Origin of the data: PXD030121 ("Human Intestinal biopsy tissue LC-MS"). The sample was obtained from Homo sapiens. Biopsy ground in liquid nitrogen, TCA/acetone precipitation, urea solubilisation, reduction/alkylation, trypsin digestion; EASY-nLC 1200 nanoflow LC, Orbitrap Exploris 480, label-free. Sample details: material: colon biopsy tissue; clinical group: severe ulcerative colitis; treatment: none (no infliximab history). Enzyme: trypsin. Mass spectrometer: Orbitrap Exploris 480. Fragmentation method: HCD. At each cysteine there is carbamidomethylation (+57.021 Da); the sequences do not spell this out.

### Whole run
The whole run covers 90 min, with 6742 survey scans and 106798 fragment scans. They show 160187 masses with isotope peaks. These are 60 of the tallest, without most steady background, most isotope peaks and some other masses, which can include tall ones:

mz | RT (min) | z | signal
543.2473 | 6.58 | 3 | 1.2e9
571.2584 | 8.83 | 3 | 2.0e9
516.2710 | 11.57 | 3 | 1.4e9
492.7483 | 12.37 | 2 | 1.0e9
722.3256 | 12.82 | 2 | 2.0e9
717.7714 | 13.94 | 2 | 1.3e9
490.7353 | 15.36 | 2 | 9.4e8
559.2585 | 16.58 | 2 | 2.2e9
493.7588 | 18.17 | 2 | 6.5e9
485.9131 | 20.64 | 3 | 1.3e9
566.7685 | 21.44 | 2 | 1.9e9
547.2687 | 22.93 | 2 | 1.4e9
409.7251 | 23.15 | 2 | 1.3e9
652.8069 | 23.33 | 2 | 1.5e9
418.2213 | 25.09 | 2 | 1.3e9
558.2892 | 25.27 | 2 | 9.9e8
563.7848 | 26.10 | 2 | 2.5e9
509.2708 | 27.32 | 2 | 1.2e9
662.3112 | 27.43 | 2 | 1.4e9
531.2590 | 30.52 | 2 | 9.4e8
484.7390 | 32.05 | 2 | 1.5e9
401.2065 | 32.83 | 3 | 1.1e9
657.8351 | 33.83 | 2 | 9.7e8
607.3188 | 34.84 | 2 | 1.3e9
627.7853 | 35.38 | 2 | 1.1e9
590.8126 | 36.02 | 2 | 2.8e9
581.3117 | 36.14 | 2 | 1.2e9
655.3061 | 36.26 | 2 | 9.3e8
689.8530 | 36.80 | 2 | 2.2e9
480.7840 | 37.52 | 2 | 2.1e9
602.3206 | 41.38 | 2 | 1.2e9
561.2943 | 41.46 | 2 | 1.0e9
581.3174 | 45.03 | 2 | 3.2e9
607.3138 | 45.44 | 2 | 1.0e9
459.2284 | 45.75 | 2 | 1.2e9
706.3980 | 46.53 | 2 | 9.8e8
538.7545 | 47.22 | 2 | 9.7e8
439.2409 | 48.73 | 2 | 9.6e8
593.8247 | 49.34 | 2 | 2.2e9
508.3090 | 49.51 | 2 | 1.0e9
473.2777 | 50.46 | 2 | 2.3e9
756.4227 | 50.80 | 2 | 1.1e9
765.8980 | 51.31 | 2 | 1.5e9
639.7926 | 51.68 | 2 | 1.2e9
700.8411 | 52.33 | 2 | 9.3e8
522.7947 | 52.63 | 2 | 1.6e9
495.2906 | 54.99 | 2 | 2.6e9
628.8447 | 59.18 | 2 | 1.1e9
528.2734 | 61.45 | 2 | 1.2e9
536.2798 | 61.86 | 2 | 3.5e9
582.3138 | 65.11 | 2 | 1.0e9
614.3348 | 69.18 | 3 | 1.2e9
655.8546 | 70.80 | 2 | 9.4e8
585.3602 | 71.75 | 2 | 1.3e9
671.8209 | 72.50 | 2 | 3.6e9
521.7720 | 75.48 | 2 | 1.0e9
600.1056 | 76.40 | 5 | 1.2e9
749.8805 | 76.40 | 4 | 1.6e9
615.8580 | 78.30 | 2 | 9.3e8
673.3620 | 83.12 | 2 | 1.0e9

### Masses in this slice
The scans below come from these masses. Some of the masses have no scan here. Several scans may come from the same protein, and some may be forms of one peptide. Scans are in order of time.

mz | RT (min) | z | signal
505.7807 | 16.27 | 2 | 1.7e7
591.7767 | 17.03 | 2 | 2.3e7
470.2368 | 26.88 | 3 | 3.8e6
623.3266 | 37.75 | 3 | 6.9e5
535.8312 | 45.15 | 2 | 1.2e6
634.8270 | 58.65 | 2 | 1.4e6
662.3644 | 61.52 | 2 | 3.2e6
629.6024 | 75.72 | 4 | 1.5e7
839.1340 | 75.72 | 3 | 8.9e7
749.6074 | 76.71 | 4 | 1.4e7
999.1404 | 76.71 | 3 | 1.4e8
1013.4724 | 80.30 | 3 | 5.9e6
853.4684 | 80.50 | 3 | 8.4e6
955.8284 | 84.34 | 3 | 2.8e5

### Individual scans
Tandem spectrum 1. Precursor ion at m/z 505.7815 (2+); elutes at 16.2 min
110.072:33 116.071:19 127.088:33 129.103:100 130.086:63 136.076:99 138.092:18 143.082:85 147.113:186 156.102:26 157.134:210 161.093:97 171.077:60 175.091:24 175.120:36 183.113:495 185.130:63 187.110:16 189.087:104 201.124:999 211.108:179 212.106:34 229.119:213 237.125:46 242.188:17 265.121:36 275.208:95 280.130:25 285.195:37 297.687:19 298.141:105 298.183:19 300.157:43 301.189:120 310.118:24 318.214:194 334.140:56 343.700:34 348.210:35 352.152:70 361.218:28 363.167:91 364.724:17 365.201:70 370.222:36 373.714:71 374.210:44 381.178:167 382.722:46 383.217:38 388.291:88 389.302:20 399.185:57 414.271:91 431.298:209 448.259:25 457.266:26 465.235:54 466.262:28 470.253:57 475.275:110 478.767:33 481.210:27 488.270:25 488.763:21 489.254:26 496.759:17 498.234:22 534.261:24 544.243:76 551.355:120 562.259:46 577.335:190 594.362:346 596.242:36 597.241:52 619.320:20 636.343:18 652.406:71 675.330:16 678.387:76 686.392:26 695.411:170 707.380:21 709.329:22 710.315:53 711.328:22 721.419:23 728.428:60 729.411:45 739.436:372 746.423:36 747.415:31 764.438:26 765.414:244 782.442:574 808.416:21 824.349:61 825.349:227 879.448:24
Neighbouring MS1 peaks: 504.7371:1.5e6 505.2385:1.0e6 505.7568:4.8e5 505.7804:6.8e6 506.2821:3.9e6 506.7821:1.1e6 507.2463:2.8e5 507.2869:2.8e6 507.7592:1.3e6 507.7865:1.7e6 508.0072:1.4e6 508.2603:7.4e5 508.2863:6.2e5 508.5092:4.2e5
Fragment ions:
* 147.113 = y(1) +K
* 318.214 = y(2) +K(carb)
* 431.298 = y(3) +I
* 594.362 = y(4) +Y
* 297.687 = y(4)^2
* 695.411 = y(5) +T
* 348.210 = y(5)^2
* 782.442 = y(6) +S
* 229.119 = b(2) +EV
* 129.103 = y(1)-H2O
* 130.086 = y(1)-NH3
* 301.189 = y(2)-NH3
* 414.271 = y(3)-NH3
* 577.335 = y(4)-NH3
* 678.387 = y(5)-NH3
* 764.438 = y(6)-H2O
* 765.414 = y(6)-NH3
* 382.722 = y(6)-H2O^2
* 211.108 = b(2)-H2O
* 298.141 = b(3)-H2O
* 399.185 = b(4)-H2O
* 675.330 = b(6)-H2O
* 201.124 = a(2)
* 161.093 = ST-CO internal
* 171.077 = ST-H2O internal
* 187.110 = VS internal
* 189.087 = ST internal
* 237.125 = TY-CO internal
* 265.121 = TY internal
* 285.195 = IK(carb) internal
* 334.140 = STY-H2O internal
* 352.152 = STY internal
* 448.259 = YIK(carb) internal
* 465.235 = STYI internal
* 136.076 = imm. Y
Proposed peptide: EVSTYIK(carb)K
Confidence: fairly confident, 90%

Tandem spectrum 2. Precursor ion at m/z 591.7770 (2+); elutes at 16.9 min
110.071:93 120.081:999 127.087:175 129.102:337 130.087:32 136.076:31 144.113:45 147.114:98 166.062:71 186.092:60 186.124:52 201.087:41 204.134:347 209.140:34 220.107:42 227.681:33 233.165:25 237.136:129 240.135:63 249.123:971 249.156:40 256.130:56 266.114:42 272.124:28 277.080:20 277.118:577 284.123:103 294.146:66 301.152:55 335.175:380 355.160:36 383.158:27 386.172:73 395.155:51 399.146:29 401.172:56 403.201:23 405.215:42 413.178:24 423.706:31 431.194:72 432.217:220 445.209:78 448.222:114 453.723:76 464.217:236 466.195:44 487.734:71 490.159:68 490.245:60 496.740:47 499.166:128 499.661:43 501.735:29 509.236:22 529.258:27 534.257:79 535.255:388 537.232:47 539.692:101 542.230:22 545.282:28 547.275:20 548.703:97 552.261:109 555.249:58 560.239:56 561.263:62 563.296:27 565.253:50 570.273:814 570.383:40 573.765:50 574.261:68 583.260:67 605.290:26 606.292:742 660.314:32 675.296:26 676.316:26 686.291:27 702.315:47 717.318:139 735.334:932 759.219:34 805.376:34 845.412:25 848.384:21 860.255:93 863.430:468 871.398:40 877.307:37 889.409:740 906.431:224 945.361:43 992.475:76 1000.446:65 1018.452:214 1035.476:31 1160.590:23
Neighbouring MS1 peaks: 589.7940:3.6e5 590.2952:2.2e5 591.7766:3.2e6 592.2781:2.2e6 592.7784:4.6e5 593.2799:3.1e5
Fragment ions:
* 147.114 = y(1) +K
* 204.134 = y(2) +G
* 335.175 = y(3) +M
* 464.217 = y(4) +E
* 535.255 = y(5) +A
* 606.292 = y(6) +A
* 735.334 = y(7) +E
* 906.431 = y(8) +K(carb)
* 453.723 = y(8)^2
* 1035.476 = y(9) +E
* 277.118 = b(2) +FE
* 448.222 = b(3) +K(carb)
* 848.384 = b(7)
* 129.102 = y(1)-H2O
* 130.087 = y(1)-NH3
* 186.124 = y(2)-H2O
* 717.318 = y(7)-H2O
* 889.409 = y(8)-NH3
* 445.209 = y(8)-NH3^2
* 1018.452 = y(9)-NH3
* 509.236 = y(9)-H2O^2
* 431.194 = b(3)-NH3
* 560.239 = b(4)-NH3
* 702.315 = b(6)-NH3
* 249.123 = a(2)
* 583.260 = parent-NH3^2
* 201.087 = EA internal
* 272.124 = EAA internal
* 301.152 = EK(carb) internal
* 120.081 = imm. F
Proposed peptide: FEK(carb)EAAEMGK
Confidence: fairly confident, 90%

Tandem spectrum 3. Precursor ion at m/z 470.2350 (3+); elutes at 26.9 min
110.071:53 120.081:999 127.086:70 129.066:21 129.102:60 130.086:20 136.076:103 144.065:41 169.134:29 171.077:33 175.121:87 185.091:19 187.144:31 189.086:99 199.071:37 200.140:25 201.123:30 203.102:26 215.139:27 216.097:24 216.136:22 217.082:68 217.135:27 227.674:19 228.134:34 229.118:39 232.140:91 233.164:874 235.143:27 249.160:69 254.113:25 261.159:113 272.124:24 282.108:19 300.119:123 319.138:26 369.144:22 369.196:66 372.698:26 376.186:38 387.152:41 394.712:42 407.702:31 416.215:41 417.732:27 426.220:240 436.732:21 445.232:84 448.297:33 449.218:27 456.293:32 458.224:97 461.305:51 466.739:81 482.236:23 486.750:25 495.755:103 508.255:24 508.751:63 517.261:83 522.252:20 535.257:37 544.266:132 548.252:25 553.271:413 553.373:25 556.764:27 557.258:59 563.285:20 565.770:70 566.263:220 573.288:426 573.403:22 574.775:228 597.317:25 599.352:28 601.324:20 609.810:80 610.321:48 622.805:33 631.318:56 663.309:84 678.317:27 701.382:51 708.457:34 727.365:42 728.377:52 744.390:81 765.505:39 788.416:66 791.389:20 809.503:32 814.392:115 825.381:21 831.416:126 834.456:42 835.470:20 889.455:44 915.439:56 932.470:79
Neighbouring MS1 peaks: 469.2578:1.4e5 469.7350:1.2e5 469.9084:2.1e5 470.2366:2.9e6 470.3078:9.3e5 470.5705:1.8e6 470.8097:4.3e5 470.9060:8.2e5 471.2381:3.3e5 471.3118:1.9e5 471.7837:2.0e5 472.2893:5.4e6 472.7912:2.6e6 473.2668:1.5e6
Fragment ions:
* 175.121 = y(1) +R
* 232.140 = y(2) +G
* 369.196 = y(3) +H
* 426.220 = y(4) +G
* 573.288 = y(5) +F
* 744.390 = y(6) +K(carb)
* 372.698 = y(6)^2
* 831.416 = y(7) +S
* 416.215 = y(7)^2
* 932.470 = y(8) +T
* 466.739 = y(8)^2
* 517.261 = y(9)^2 +T
* 574.775 = y(10)^2 +D
* 631.318 = y(11)^2 +I
* 261.159 = b(2) +FI
* 376.186 = b(3) +D
* 727.365 = y(6)-NH3
* 814.392 = y(7)-NH3
* 407.702 = y(7)-NH3^2
* 915.439 = y(8)-NH3
* 458.224 = y(8)-NH3^2
* 508.255 = y(9)-H2O^2
* 508.751 = y(9)-NH3^2
* 565.770 = y(10)-H2O^2
* 566.263 = y(10)-NH3^2
* 622.805 = y(11)-NH3^2
* 233.164 = a(2)
* 171.077 = TS-H2O internal
* 185.091 = TT-H2O internal
* 189.086 = TS internal
* 199.071 = DT-H2O internal
* 201.123 = ID-CO internal
* 203.102 = TT internal
* 217.082 = DT internal
* 229.118 = ID internal
* 110.071 = imm. H
* 120.081 = imm. F
Proposed peptide: FIDTTSK(carb)FGHGR
Confidence: fairly confident, 90%

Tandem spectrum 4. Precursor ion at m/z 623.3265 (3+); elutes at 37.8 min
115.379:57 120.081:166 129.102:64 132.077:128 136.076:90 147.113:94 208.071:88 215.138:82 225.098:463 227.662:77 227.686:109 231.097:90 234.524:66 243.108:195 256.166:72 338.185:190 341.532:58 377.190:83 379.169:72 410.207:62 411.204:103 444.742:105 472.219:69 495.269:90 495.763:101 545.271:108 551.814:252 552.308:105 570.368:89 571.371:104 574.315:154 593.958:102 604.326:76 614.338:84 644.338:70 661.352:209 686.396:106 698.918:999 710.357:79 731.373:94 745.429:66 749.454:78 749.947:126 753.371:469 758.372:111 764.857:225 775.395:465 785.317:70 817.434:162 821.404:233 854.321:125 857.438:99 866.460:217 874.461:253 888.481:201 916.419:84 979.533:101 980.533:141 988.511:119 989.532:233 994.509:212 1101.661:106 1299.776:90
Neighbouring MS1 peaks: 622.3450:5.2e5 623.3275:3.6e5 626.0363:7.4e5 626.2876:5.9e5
Fragment ions:
* 147.113 = y(1) +K
* 604.326 = y(6)
* 661.352 = y(7) +G
* 775.395 = y(8) +N
* 874.461 = y(9) +V
* 753.371 = b(6)
* 377.190 = b(6)^2
* 866.460 = b(7) +I
* 994.509 = b(8) +Q
* 129.102 = y(1)-H2O
* 758.372 = y(8)-NH3
* 857.438 = y(9)-NH3
Proposed peptide: K(carb)AHLMEIQVNGGTVAEK
Confidence: tentative, 40%

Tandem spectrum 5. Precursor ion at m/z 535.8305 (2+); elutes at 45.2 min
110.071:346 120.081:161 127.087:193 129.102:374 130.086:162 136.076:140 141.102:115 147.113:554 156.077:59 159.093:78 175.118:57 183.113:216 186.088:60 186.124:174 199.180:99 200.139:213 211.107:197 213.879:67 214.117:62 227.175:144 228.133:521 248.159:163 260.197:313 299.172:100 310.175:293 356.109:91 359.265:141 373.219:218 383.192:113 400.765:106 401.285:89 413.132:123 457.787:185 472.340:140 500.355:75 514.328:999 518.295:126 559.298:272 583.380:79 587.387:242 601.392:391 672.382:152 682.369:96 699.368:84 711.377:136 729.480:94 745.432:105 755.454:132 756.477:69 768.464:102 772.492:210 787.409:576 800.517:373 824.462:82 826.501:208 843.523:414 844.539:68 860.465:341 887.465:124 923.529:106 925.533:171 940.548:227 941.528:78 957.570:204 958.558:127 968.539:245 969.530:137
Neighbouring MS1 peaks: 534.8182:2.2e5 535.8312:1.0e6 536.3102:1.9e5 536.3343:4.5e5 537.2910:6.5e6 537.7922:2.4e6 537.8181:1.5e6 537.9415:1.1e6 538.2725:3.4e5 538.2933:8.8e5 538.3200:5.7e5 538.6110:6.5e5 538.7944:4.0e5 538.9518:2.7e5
Fragment ions:
* 147.113 = y(1) +K
* 260.197 = y(2) +L
* 359.265 = y(3) +V
* 601.392 = y(5) +EI
* 772.492 = y(6) +K(carb)
* 843.523 = y(7) +A
* 957.570 = y(8) +N
* 228.133 = b(2) +LN
* 299.172 = b(3) +A
* 129.102 = y(1)-H2O
* 130.086 = y(1)-NH3
* 583.380 = y(5)-H2O
* 826.501 = y(7)-NH3
* 940.548 = y(8)-NH3
* 211.107 = b(2)-NH3
* 200.139 = a(2)
Proposed peptide: LNAK(carb)EIVLK
Confidence: fairly confident, 90%

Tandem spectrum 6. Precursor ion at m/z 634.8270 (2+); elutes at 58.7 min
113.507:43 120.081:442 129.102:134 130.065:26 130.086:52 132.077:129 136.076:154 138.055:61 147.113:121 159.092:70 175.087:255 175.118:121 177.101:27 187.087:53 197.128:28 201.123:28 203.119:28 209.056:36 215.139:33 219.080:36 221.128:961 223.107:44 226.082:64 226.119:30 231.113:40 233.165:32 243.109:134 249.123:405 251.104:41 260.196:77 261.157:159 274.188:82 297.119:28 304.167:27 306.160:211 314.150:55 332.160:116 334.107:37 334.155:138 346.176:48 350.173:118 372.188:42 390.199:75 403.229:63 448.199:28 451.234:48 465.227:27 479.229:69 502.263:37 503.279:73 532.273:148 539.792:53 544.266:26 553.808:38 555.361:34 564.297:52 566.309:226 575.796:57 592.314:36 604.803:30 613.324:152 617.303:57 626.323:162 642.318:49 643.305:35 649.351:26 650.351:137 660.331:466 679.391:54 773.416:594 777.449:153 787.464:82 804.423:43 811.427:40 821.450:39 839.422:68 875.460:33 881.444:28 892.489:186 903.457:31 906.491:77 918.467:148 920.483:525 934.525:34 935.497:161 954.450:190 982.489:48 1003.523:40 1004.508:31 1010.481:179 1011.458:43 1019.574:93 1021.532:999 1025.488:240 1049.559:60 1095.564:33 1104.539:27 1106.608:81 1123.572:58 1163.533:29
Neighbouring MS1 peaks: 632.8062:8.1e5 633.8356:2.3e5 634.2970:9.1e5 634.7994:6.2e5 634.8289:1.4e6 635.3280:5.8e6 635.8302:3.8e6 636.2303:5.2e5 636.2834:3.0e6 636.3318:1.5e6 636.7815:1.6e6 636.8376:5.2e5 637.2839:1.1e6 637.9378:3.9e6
Fragment ions:
* 147.113 = y(1) +K
* 261.157 = y(2) +N
* 390.199 = y(3) +E
* 503.279 = y(4) +L
* 650.351 = y(5) +F
* 821.450 = y(6) +K(carb)
* 935.497 = y(7) +N
* 334.155 = b(2) +FW
* 448.199 = b(3) +N
* 129.102 = y(1)-H2O
* 130.086 = y(1)-NH3
* 372.188 = y(3)-H2O
* 804.423 = y(6)-NH3
* 918.467 = y(7)-NH3
* 1104.539 = b(8)-H2O
* 306.160 = a(2)
* 120.081 = imm. F
* 159.092 = imm. W
Proposed peptide: FWNK(carb)FLENK
Confidence: leaning, 75%

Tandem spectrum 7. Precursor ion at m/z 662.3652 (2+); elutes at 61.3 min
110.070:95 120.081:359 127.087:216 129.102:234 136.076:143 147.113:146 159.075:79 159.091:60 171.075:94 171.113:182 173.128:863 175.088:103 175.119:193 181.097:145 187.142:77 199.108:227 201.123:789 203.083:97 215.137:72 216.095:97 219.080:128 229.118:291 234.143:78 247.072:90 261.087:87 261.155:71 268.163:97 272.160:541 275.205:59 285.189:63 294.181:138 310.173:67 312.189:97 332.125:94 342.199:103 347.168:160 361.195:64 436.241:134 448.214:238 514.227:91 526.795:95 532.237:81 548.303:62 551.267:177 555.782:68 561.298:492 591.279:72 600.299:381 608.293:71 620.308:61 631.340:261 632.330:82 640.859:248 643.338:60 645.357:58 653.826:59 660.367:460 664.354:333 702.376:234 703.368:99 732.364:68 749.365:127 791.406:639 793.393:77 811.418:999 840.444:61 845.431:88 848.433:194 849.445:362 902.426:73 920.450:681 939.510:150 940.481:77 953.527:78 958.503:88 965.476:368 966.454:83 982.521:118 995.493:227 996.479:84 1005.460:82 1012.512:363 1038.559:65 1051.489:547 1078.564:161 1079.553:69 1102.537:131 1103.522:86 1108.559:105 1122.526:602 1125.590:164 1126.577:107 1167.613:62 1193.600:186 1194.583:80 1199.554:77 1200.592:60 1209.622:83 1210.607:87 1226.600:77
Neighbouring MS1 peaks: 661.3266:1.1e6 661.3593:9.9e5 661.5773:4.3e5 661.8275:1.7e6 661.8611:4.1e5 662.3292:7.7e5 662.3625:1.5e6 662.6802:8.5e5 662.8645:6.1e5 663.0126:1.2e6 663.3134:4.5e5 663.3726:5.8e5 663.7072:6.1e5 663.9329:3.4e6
Fragment ions:
* 147.113 = y(1) +K
* 234.143 = y(2) +S
* 436.241 = y(4) +TT
* 551.267 = y(5) +D
* 664.354 = y(6) +I
* 811.418 = y(7) +F
* 982.521 = y(8) +K(carb)
* 548.303 = y(9)^2 +L
* 229.118 = b(2) +ID
* 342.199 = b(3) +L
* 660.367 = b(5) +K(carb)F
* 129.102 = y(1)-H2O
* 1078.564 = y(9)-NH3
* 1193.600 = y(10)-NH3
* 643.338 = b(5)-NH3
* 201.123 = a(2)
* 120.081 = imm. F
Proposed peptide: IDLK(carb)FIDTTSK
Confidence: fairly confident, 90%

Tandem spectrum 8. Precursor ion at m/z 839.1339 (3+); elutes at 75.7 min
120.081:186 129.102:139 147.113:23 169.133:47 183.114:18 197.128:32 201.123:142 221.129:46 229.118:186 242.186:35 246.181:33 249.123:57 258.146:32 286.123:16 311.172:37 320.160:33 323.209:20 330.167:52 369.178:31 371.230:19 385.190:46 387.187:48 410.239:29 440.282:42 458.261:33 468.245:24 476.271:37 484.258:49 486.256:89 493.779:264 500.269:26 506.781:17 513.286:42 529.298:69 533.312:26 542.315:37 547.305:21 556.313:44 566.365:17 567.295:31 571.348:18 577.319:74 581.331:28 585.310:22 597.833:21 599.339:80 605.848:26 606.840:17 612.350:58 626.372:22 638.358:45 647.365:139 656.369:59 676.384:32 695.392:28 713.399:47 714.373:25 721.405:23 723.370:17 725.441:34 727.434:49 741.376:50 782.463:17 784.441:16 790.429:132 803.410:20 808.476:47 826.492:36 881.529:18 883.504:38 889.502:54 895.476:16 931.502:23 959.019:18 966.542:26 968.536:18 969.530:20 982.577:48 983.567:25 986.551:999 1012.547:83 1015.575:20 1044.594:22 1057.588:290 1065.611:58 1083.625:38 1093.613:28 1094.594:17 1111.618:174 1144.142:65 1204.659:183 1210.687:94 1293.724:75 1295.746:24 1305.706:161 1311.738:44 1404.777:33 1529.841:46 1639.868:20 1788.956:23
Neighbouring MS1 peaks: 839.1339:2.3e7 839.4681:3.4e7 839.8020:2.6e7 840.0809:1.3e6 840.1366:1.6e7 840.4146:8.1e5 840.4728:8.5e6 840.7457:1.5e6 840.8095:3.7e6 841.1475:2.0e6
Fragment ions:
* 147.113 = y(1) +K
* 246.181 = y(2) +V
* 476.271 = y(4) +TE
* 577.319 = y(5) +T
* 676.384 = y(6) +V
* 790.429 = y(7) +N
* 889.502 = y(8) +V
* 986.551 = y(9) +P
* 493.779 = y(9)^2
* 1057.588 = y(10) +A
* 529.298 = y(10)^2
* 1204.659 = y(11) +F
* 1305.706 = y(12) +T
* 1404.777 = y(13) +V
* 1788.956 = y(17)
* 1015.575 = y(19)^2 +LK
* 1093.613 = y(21)^2 +GV
* 1144.142 = y(22)^2 +T
* 229.118 = b(2) +VE
* 330.167 = b(3) +T
* 387.187 = b(4) +G
* 486.256 = b(5) +V
* 599.339 = b(6) +L
* 727.434 = b(7) +K
* 1012.547 = b(10) +PGM
* 506.781 = b(10)^2
* 1111.618 = b(11) +V
* 556.313 = b(11)^2
* 1210.687 = b(12) +V
* 605.848 = b(12)^2
* 1311.738 = b(13) +T
* 656.369 = b(13)^2
* 1529.841 = b(15) +FA
* 129.102 = y(1)-H2O
* 458.261 = y(4)-H2O
* 968.536 = y(9)-H2O
* 969.530 = y(9)-NH3
* 369.178 = b(4)-H2O
* 468.245 = b(5)-H2O
* 581.331 = b(6)-H2O
* 1094.594 = b(11)-NH3
* 547.305 = b(11)-H2O^2
* 1293.724 = b(13)-H2O
* 647.365 = b(13)-H2O^2
* 201.123 = a(2)
* 571.348 = a(6)
* 1083.625 = a(11)
* 169.133 = PV-CO internal
* 197.128 = PV internal
* 221.129 = TF-CO internal
* 242.186 = LK internal
* 249.123 = TF internal
* 258.146 = TGV internal
* 286.123 = PGM internal
* 311.172 = PVN internal
* 320.160 = TFA internal
* 371.230 = TGVL internal
* 385.190 = PGMV internal
* 410.239 = PVNV internal
* 484.258 = PGMVV internal
* 585.310 = PGMVVT internal
* 120.081 = imm. F
Proposed peptide: VETGVLKPGMVVTFAPVNVTTEVK
Confidence: confident, 99%

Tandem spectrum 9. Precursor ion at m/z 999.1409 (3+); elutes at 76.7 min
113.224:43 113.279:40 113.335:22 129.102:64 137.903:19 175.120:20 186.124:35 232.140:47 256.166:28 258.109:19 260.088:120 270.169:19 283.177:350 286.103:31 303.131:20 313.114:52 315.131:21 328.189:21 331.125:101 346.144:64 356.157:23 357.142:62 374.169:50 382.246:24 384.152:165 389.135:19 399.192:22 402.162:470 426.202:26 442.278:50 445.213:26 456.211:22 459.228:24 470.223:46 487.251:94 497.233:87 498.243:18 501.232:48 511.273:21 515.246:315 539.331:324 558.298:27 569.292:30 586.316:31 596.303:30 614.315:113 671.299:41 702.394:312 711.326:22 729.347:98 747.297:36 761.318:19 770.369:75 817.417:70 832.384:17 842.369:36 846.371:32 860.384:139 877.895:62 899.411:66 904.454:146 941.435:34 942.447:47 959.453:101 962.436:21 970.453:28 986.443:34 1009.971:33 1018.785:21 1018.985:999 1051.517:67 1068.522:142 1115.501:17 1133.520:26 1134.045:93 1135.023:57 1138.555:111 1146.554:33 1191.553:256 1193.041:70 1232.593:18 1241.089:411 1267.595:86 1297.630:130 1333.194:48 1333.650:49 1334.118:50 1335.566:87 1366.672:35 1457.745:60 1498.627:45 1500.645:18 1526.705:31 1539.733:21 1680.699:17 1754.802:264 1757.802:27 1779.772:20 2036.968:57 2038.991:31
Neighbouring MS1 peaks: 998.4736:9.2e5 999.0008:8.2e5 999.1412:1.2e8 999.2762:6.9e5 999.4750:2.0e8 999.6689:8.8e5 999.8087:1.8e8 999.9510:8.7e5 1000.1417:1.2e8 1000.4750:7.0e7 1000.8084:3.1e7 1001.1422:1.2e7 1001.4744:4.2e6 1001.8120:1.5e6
Fragment ions:
* 175.120 = y(1) +R
* 232.140 = y(2) +G
* 442.278 = y(4) +PL
* 539.331 = y(5) +P
* 270.169 = y(5)^2
* 702.394 = y(6) +Y
* 817.417 = y(7) +D
* 904.454 = y(8) +S
* 1051.517 = y(9) +F
* 1138.555 = y(10) +S
* 1267.595 = y(11) +E
* 1366.672 = y(12) +V
* 1526.705 = y(13) +C
* 1754.802 = y(15) +PM
* 877.895 = y(15)^2
* 970.453 = y(17)^2 +GK
* 2036.968 = y(18) +P
* 1018.985 = y(18)^2
* 1068.522 = y(19)^2 +V
* 1134.045 = y(20)^2 +M
* 1191.553 = y(21)^2 +D
* 1241.089 = y(22)^2 +V
* 1297.630 = y(23)^2 +I
* 260.088 = b(3) +SGD
* 331.125 = b(4) +A
* 402.162 = b(5) +A
* 515.246 = b(6) +I
* 614.315 = b(7) +V
* 729.347 = b(8) +D
* 860.384 = b(9) +M
* 959.453 = b(10) +V
* 1009.971 = y(18)-H2O^2
* 313.114 = b(4)-H2O
* 384.152 = b(5)-H2O
* 497.233 = b(6)-H2O
* 596.303 = b(7)-H2O
* 711.326 = b(8)-H2O
* 842.369 = b(9)-H2O
* 941.435 = b(10)-H2O
* 303.131 = a(4)
* 374.169 = a(5)
* 487.251 = a(6)
* 832.384 = a(9)
* 186.124 = GK internal
* 256.166 = AAI internal
* 258.109 = DAA internal
* 283.177 = PGK internal
* 315.131 = GDAA internal
* 328.189 = IVD internal
* 346.144 = VDM internal
* 382.246 = VPGK internal
* 389.135 = PMC internal
* 445.213 = VDMV internal
* 459.228 = IVDM internal
* 511.273 = PGKPM internal
* 671.299 = PGKPMC internal
Proposed peptide: SGDAAIVDMVPGKPMCVESFSDYPPLGR
Confidence: confident, 99%

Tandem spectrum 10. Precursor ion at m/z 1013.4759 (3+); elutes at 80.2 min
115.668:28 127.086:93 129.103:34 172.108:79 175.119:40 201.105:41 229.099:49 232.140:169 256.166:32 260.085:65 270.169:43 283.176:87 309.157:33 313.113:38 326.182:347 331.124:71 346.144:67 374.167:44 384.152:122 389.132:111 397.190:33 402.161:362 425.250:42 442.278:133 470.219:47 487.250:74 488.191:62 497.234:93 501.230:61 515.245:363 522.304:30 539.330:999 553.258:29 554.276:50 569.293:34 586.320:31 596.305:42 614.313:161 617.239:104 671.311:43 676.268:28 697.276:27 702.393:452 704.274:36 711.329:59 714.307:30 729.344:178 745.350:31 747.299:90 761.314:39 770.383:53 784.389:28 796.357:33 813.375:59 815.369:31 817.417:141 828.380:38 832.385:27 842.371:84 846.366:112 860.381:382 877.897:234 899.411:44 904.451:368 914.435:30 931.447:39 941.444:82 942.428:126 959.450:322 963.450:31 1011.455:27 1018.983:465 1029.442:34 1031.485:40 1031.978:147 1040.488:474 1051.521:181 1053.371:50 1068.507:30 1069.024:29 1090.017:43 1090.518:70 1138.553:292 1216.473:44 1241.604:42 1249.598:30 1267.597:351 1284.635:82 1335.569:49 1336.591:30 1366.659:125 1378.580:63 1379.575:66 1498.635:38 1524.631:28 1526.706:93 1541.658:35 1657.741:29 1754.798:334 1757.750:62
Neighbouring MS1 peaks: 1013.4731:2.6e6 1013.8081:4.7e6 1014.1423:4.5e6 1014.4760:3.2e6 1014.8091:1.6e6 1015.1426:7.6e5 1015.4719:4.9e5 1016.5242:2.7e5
Against scan 9, the neutral mass is about 43.01 Da heavier. Shared peaks include that scan's y(8), y(9), y(10), y(11), y(12), y(13), y(15) and y(15)^2. Moved by the same mass, divided by the ion's charge: that scan's y(18)^2 to 1040.488, y(19)^2 to 1090.017.
Fragment ions:
* 175.119 = y(1) +R
* 232.140 = y(2) +G
* 442.278 = y(4) +PL
* 539.330 = y(5) +P
* 270.169 = y(5)^2
* 702.393 = y(6) +Y
* 817.417 = y(7) +D
* 904.451 = y(8) +S
* 1051.521 = y(9) +F
* 1138.553 = y(10) +S
* 1267.597 = y(11) +E
* 1366.659 = y(12) +V
* 1526.706 = y(13) +C
* 1657.741 = y(14) +M
* 1754.798 = y(15) +P
* 877.897 = y(15)^2
* 963.450 = y(16)^2 +K(carb)
* 1040.488 = y(18)^2 +PG
* 1090.017 = y(19)^2 +V
* 260.085 = b(3) +SGD
* 331.124 = b(4) +A
* 402.161 = b(5) +A
* 515.245 = b(6) +I
* 614.313 = b(7) +V
* 729.344 = b(8) +D
* 860.381 = b(9) +M
* 959.450 = b(10) +V
* 1284.635 = b(13) +PGK(carb)
* 425.250 = y(4)-NH3
* 522.304 = y(5)-NH3
* 1249.598 = y(11)-H2O
* 1031.485 = y(18)-H2O^2
* 1031.978 = y(18)-NH3^2
* 313.113 = b(4)-H2O
* 384.152 = b(5)-H2O
* 497.234 = b(6)-H2O
* 596.305 = b(7)-H2O
* 711.329 = b(8)-H2O
* 842.371 = b(9)-H2O
* 941.444 = b(10)-H2O
* 942.428 = b(18)-NH3^2
* 374.167 = a(5)
* 487.250 = a(6)
* 586.320 = a(7)
* 832.385 = a(9)
* 201.105 = PM-CO internal
* 229.099 = PM internal
* 256.166 = AAI internal
* 326.182 = PGK(carb) internal
* 346.144 = VDM internal
* 389.132 = PMC internal
* 554.276 = PGK(carb)PM internal
* 617.239 = PMCVE internal
* 704.274 = PMCVES internal
* 714.307 = PGK(carb)PMC internal
* 1090.518 = y(19)^2 isotope
Proposed peptide: SGDAAIVDMVPGK(carb)PMCVESFSDYPPLGR
Confidence: fairly confident, 90%

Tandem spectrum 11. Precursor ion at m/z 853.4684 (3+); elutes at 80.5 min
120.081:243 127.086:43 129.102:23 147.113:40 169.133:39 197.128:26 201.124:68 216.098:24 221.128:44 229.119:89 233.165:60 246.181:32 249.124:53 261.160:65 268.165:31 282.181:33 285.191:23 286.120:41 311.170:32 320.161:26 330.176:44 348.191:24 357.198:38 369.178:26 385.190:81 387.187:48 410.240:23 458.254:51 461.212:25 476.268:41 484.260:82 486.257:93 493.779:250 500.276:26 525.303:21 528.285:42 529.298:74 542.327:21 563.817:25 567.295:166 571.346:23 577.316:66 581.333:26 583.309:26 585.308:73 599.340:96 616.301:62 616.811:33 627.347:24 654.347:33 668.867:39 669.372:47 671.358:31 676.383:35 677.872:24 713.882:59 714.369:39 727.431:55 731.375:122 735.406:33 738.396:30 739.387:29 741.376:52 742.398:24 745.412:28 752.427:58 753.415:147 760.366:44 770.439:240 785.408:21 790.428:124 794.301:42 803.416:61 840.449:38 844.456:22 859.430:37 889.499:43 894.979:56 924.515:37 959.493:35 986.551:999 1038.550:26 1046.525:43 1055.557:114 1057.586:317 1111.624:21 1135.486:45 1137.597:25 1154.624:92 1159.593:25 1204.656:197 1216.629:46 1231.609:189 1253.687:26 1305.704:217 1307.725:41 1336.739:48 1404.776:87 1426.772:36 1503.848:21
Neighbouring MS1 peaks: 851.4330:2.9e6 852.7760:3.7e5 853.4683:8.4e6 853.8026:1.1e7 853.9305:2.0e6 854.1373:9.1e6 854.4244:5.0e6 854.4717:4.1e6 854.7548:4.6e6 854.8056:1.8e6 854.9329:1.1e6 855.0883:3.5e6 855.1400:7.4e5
Against scan 8, this peptide measures about 43.00 Da heavier. The peaks in common include scan 8's y(8), y(9), y(9)^2, y(10), y(10)^2, y(11), y(12) and y(13). Moved by the same mass, divided by the ion's charge: scan 8's b(7) to 770.439, b(10) to 1055.557, b(10)^2 to 528.285, b(11) to 1154.624, b(12) to 1253.687.
Fragment ions:
* 147.113 = y(1) +K
* 246.181 = y(2) +V
* 476.268 = y(4) +TE
* 577.316 = y(5) +T
* 676.383 = y(6) +V
* 790.428 = y(7) +N
* 889.499 = y(8) +V
* 986.551 = y(9) +P
* 493.779 = y(9)^2
* 1057.586 = y(10) +A
* 529.298 = y(10)^2
* 1204.656 = y(11) +F
* 1305.704 = y(12) +T
* 1404.776 = y(13) +V
* 1503.848 = y(14) +V
* 752.427 = y(14)^2
* 894.979 = y(17)^2 +PGM
* 229.119 = b(2) +VE
* 387.187 = b(4) +TG
* 486.257 = b(5) +V
* 599.340 = b(6) +L
* 770.439 = b(7) +K(carb)
* 924.515 = b(9) +PG
* 1055.557 = b(10) +M
* 528.285 = b(10)^2
* 1154.624 = b(11) +V
* 1253.687 = b(12) +V
* 627.347 = b(12)^2
* 677.872 = b(13)^2 +T
* 129.102 = y(1)-H2O
* 369.178 = b(4)-H2O
* 581.333 = b(6)-H2O
* 753.415 = b(7)-NH3
* 1137.597 = b(11)-NH3
* 1336.739 = b(13)-H2O
* 668.867 = b(13)-H2O^2
* 742.398 = b(14)-H2O^2
* 201.124 = a(2)
* 571.346 = a(6)
* 169.133 = PV-CO internal
* 197.128 = PV internal
* 221.128 = TF-CO internal
* 249.124 = TF internal
* 268.165 = APV internal
* 285.191 = LK(carb) internal
* 286.120 = PGM internal
* 311.170 = PVN internal
* 320.161 = TFA internal
* 348.191 = VTF internal
* 385.190 = PGMV internal
* 410.240 = PVNV internal
* 484.260 = PGMVV internal
* 585.308 = PGMVVT internal
* 120.081 = imm. F
* 669.372 = b(13)-H2O^2 isotope
Proposed peptide: VETGVLK(carb)PGMVVTFAPVNVTTEVK
Confidence: fairly confident, 90%

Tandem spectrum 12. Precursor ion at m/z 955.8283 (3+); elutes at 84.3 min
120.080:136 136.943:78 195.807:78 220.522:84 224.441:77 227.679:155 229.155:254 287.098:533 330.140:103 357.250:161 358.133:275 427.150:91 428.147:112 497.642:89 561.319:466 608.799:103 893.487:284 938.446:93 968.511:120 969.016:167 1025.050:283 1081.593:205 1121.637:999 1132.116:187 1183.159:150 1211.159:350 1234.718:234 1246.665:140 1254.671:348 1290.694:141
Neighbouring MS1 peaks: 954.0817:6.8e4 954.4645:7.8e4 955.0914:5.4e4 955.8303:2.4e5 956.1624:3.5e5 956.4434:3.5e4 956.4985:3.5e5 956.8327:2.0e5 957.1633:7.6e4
Fragment ions:
* 229.155 = y(2) +PL
* 357.250 = y(3) +K
* 1121.637 = y(10)
* 561.319 = y(10)^2
* 1234.718 = y(11) +L
* 968.511 = y(17)^2
* 1025.050 = y(18)^2 +L
* 1081.593 = y(19)^2 +L
* 1132.116 = y(20)^2 +T
* 1211.159 = y(22)^2 +GT
* 1254.671 = y(23)^2 +S
* 287.098 = b(3) +DGN
* 358.133 = b(4) +A
* 427.150 = b(5)-H2O
* 428.147 = b(5)-NH3
* 330.140 = a(4)
* 969.016 = y(17)^2 isotope
Proposed peptide: DGNASGTTLLEALDCILPPTRPTDKPL
Confidence: fairly confident, 90%

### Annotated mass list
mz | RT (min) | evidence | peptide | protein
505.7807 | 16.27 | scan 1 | EVSTYIK(carb)K | EEF1A1 (or a close relative)
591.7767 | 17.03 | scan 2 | FEK(carb)EAAEMGK | EEF1A1 (or a close relative)
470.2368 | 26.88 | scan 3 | FIDTTSK(carb)FGHGR | RPL3 (or a close relative)
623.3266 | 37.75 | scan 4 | K(carb)AHLMEIQVNGGTVAEK (only a guess) | RPL3, if the peptide is right
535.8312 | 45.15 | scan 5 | LNAK(carb)EIVLK | SUCLG2
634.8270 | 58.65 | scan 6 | FWNK(carb)FLENK (uncertain) | NDUFB6, if the peptide is right
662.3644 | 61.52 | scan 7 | IDLK(carb)FIDTTSK | RPL3
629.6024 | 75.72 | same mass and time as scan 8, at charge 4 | VETGVLKPGMVVTFAPVNVTTEVK | EEF1A1 (or a close relative)
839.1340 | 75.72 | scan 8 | VETGVLKPGMVVTFAPVNVTTEVK | EEF1A1 (or a close relative)
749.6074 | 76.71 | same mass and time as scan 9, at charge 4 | SGDAAIVDMVPGKPMCVESFSDYPPLGR | EEF1A1 (or a close relative)
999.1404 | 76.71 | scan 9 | SGDAAIVDMVPGKPMCVESFSDYPPLGR | EEF1A1 (or a close relative)
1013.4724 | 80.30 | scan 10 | SGDAAIVDMVPGK(carb)PMCVESFSDYPPLGR | EEF1A1 (or a close relative)
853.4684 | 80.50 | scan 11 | VETGVLK(carb)PGMVVTFAPVNVTTEVK | EEF1A1 (or a close relative)
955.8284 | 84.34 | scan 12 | DGNASGTTLLEALDCILPPTRPTDKPL | EEF1A1 (or a close relative)

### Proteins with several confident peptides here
- Scans 1, 2, 8, 9, 10, 11 and 12: 5 peptides of Elongation factor 1-alpha 1 (EEF1A1, P68104). These scans cover residues 42-51, 173-180, 220-246, 267-290 and 396-423 of its 462 residues. Each could also come from a close relative.
- Scans 3 and 7: 2 peptides of Large ribosomal subunit protein uL3 (RPL3, P39023). These scans cover residues 363-378 of its 403 residues. 1 of the peptides could also come from a close relative. Scan 4 may belong here too.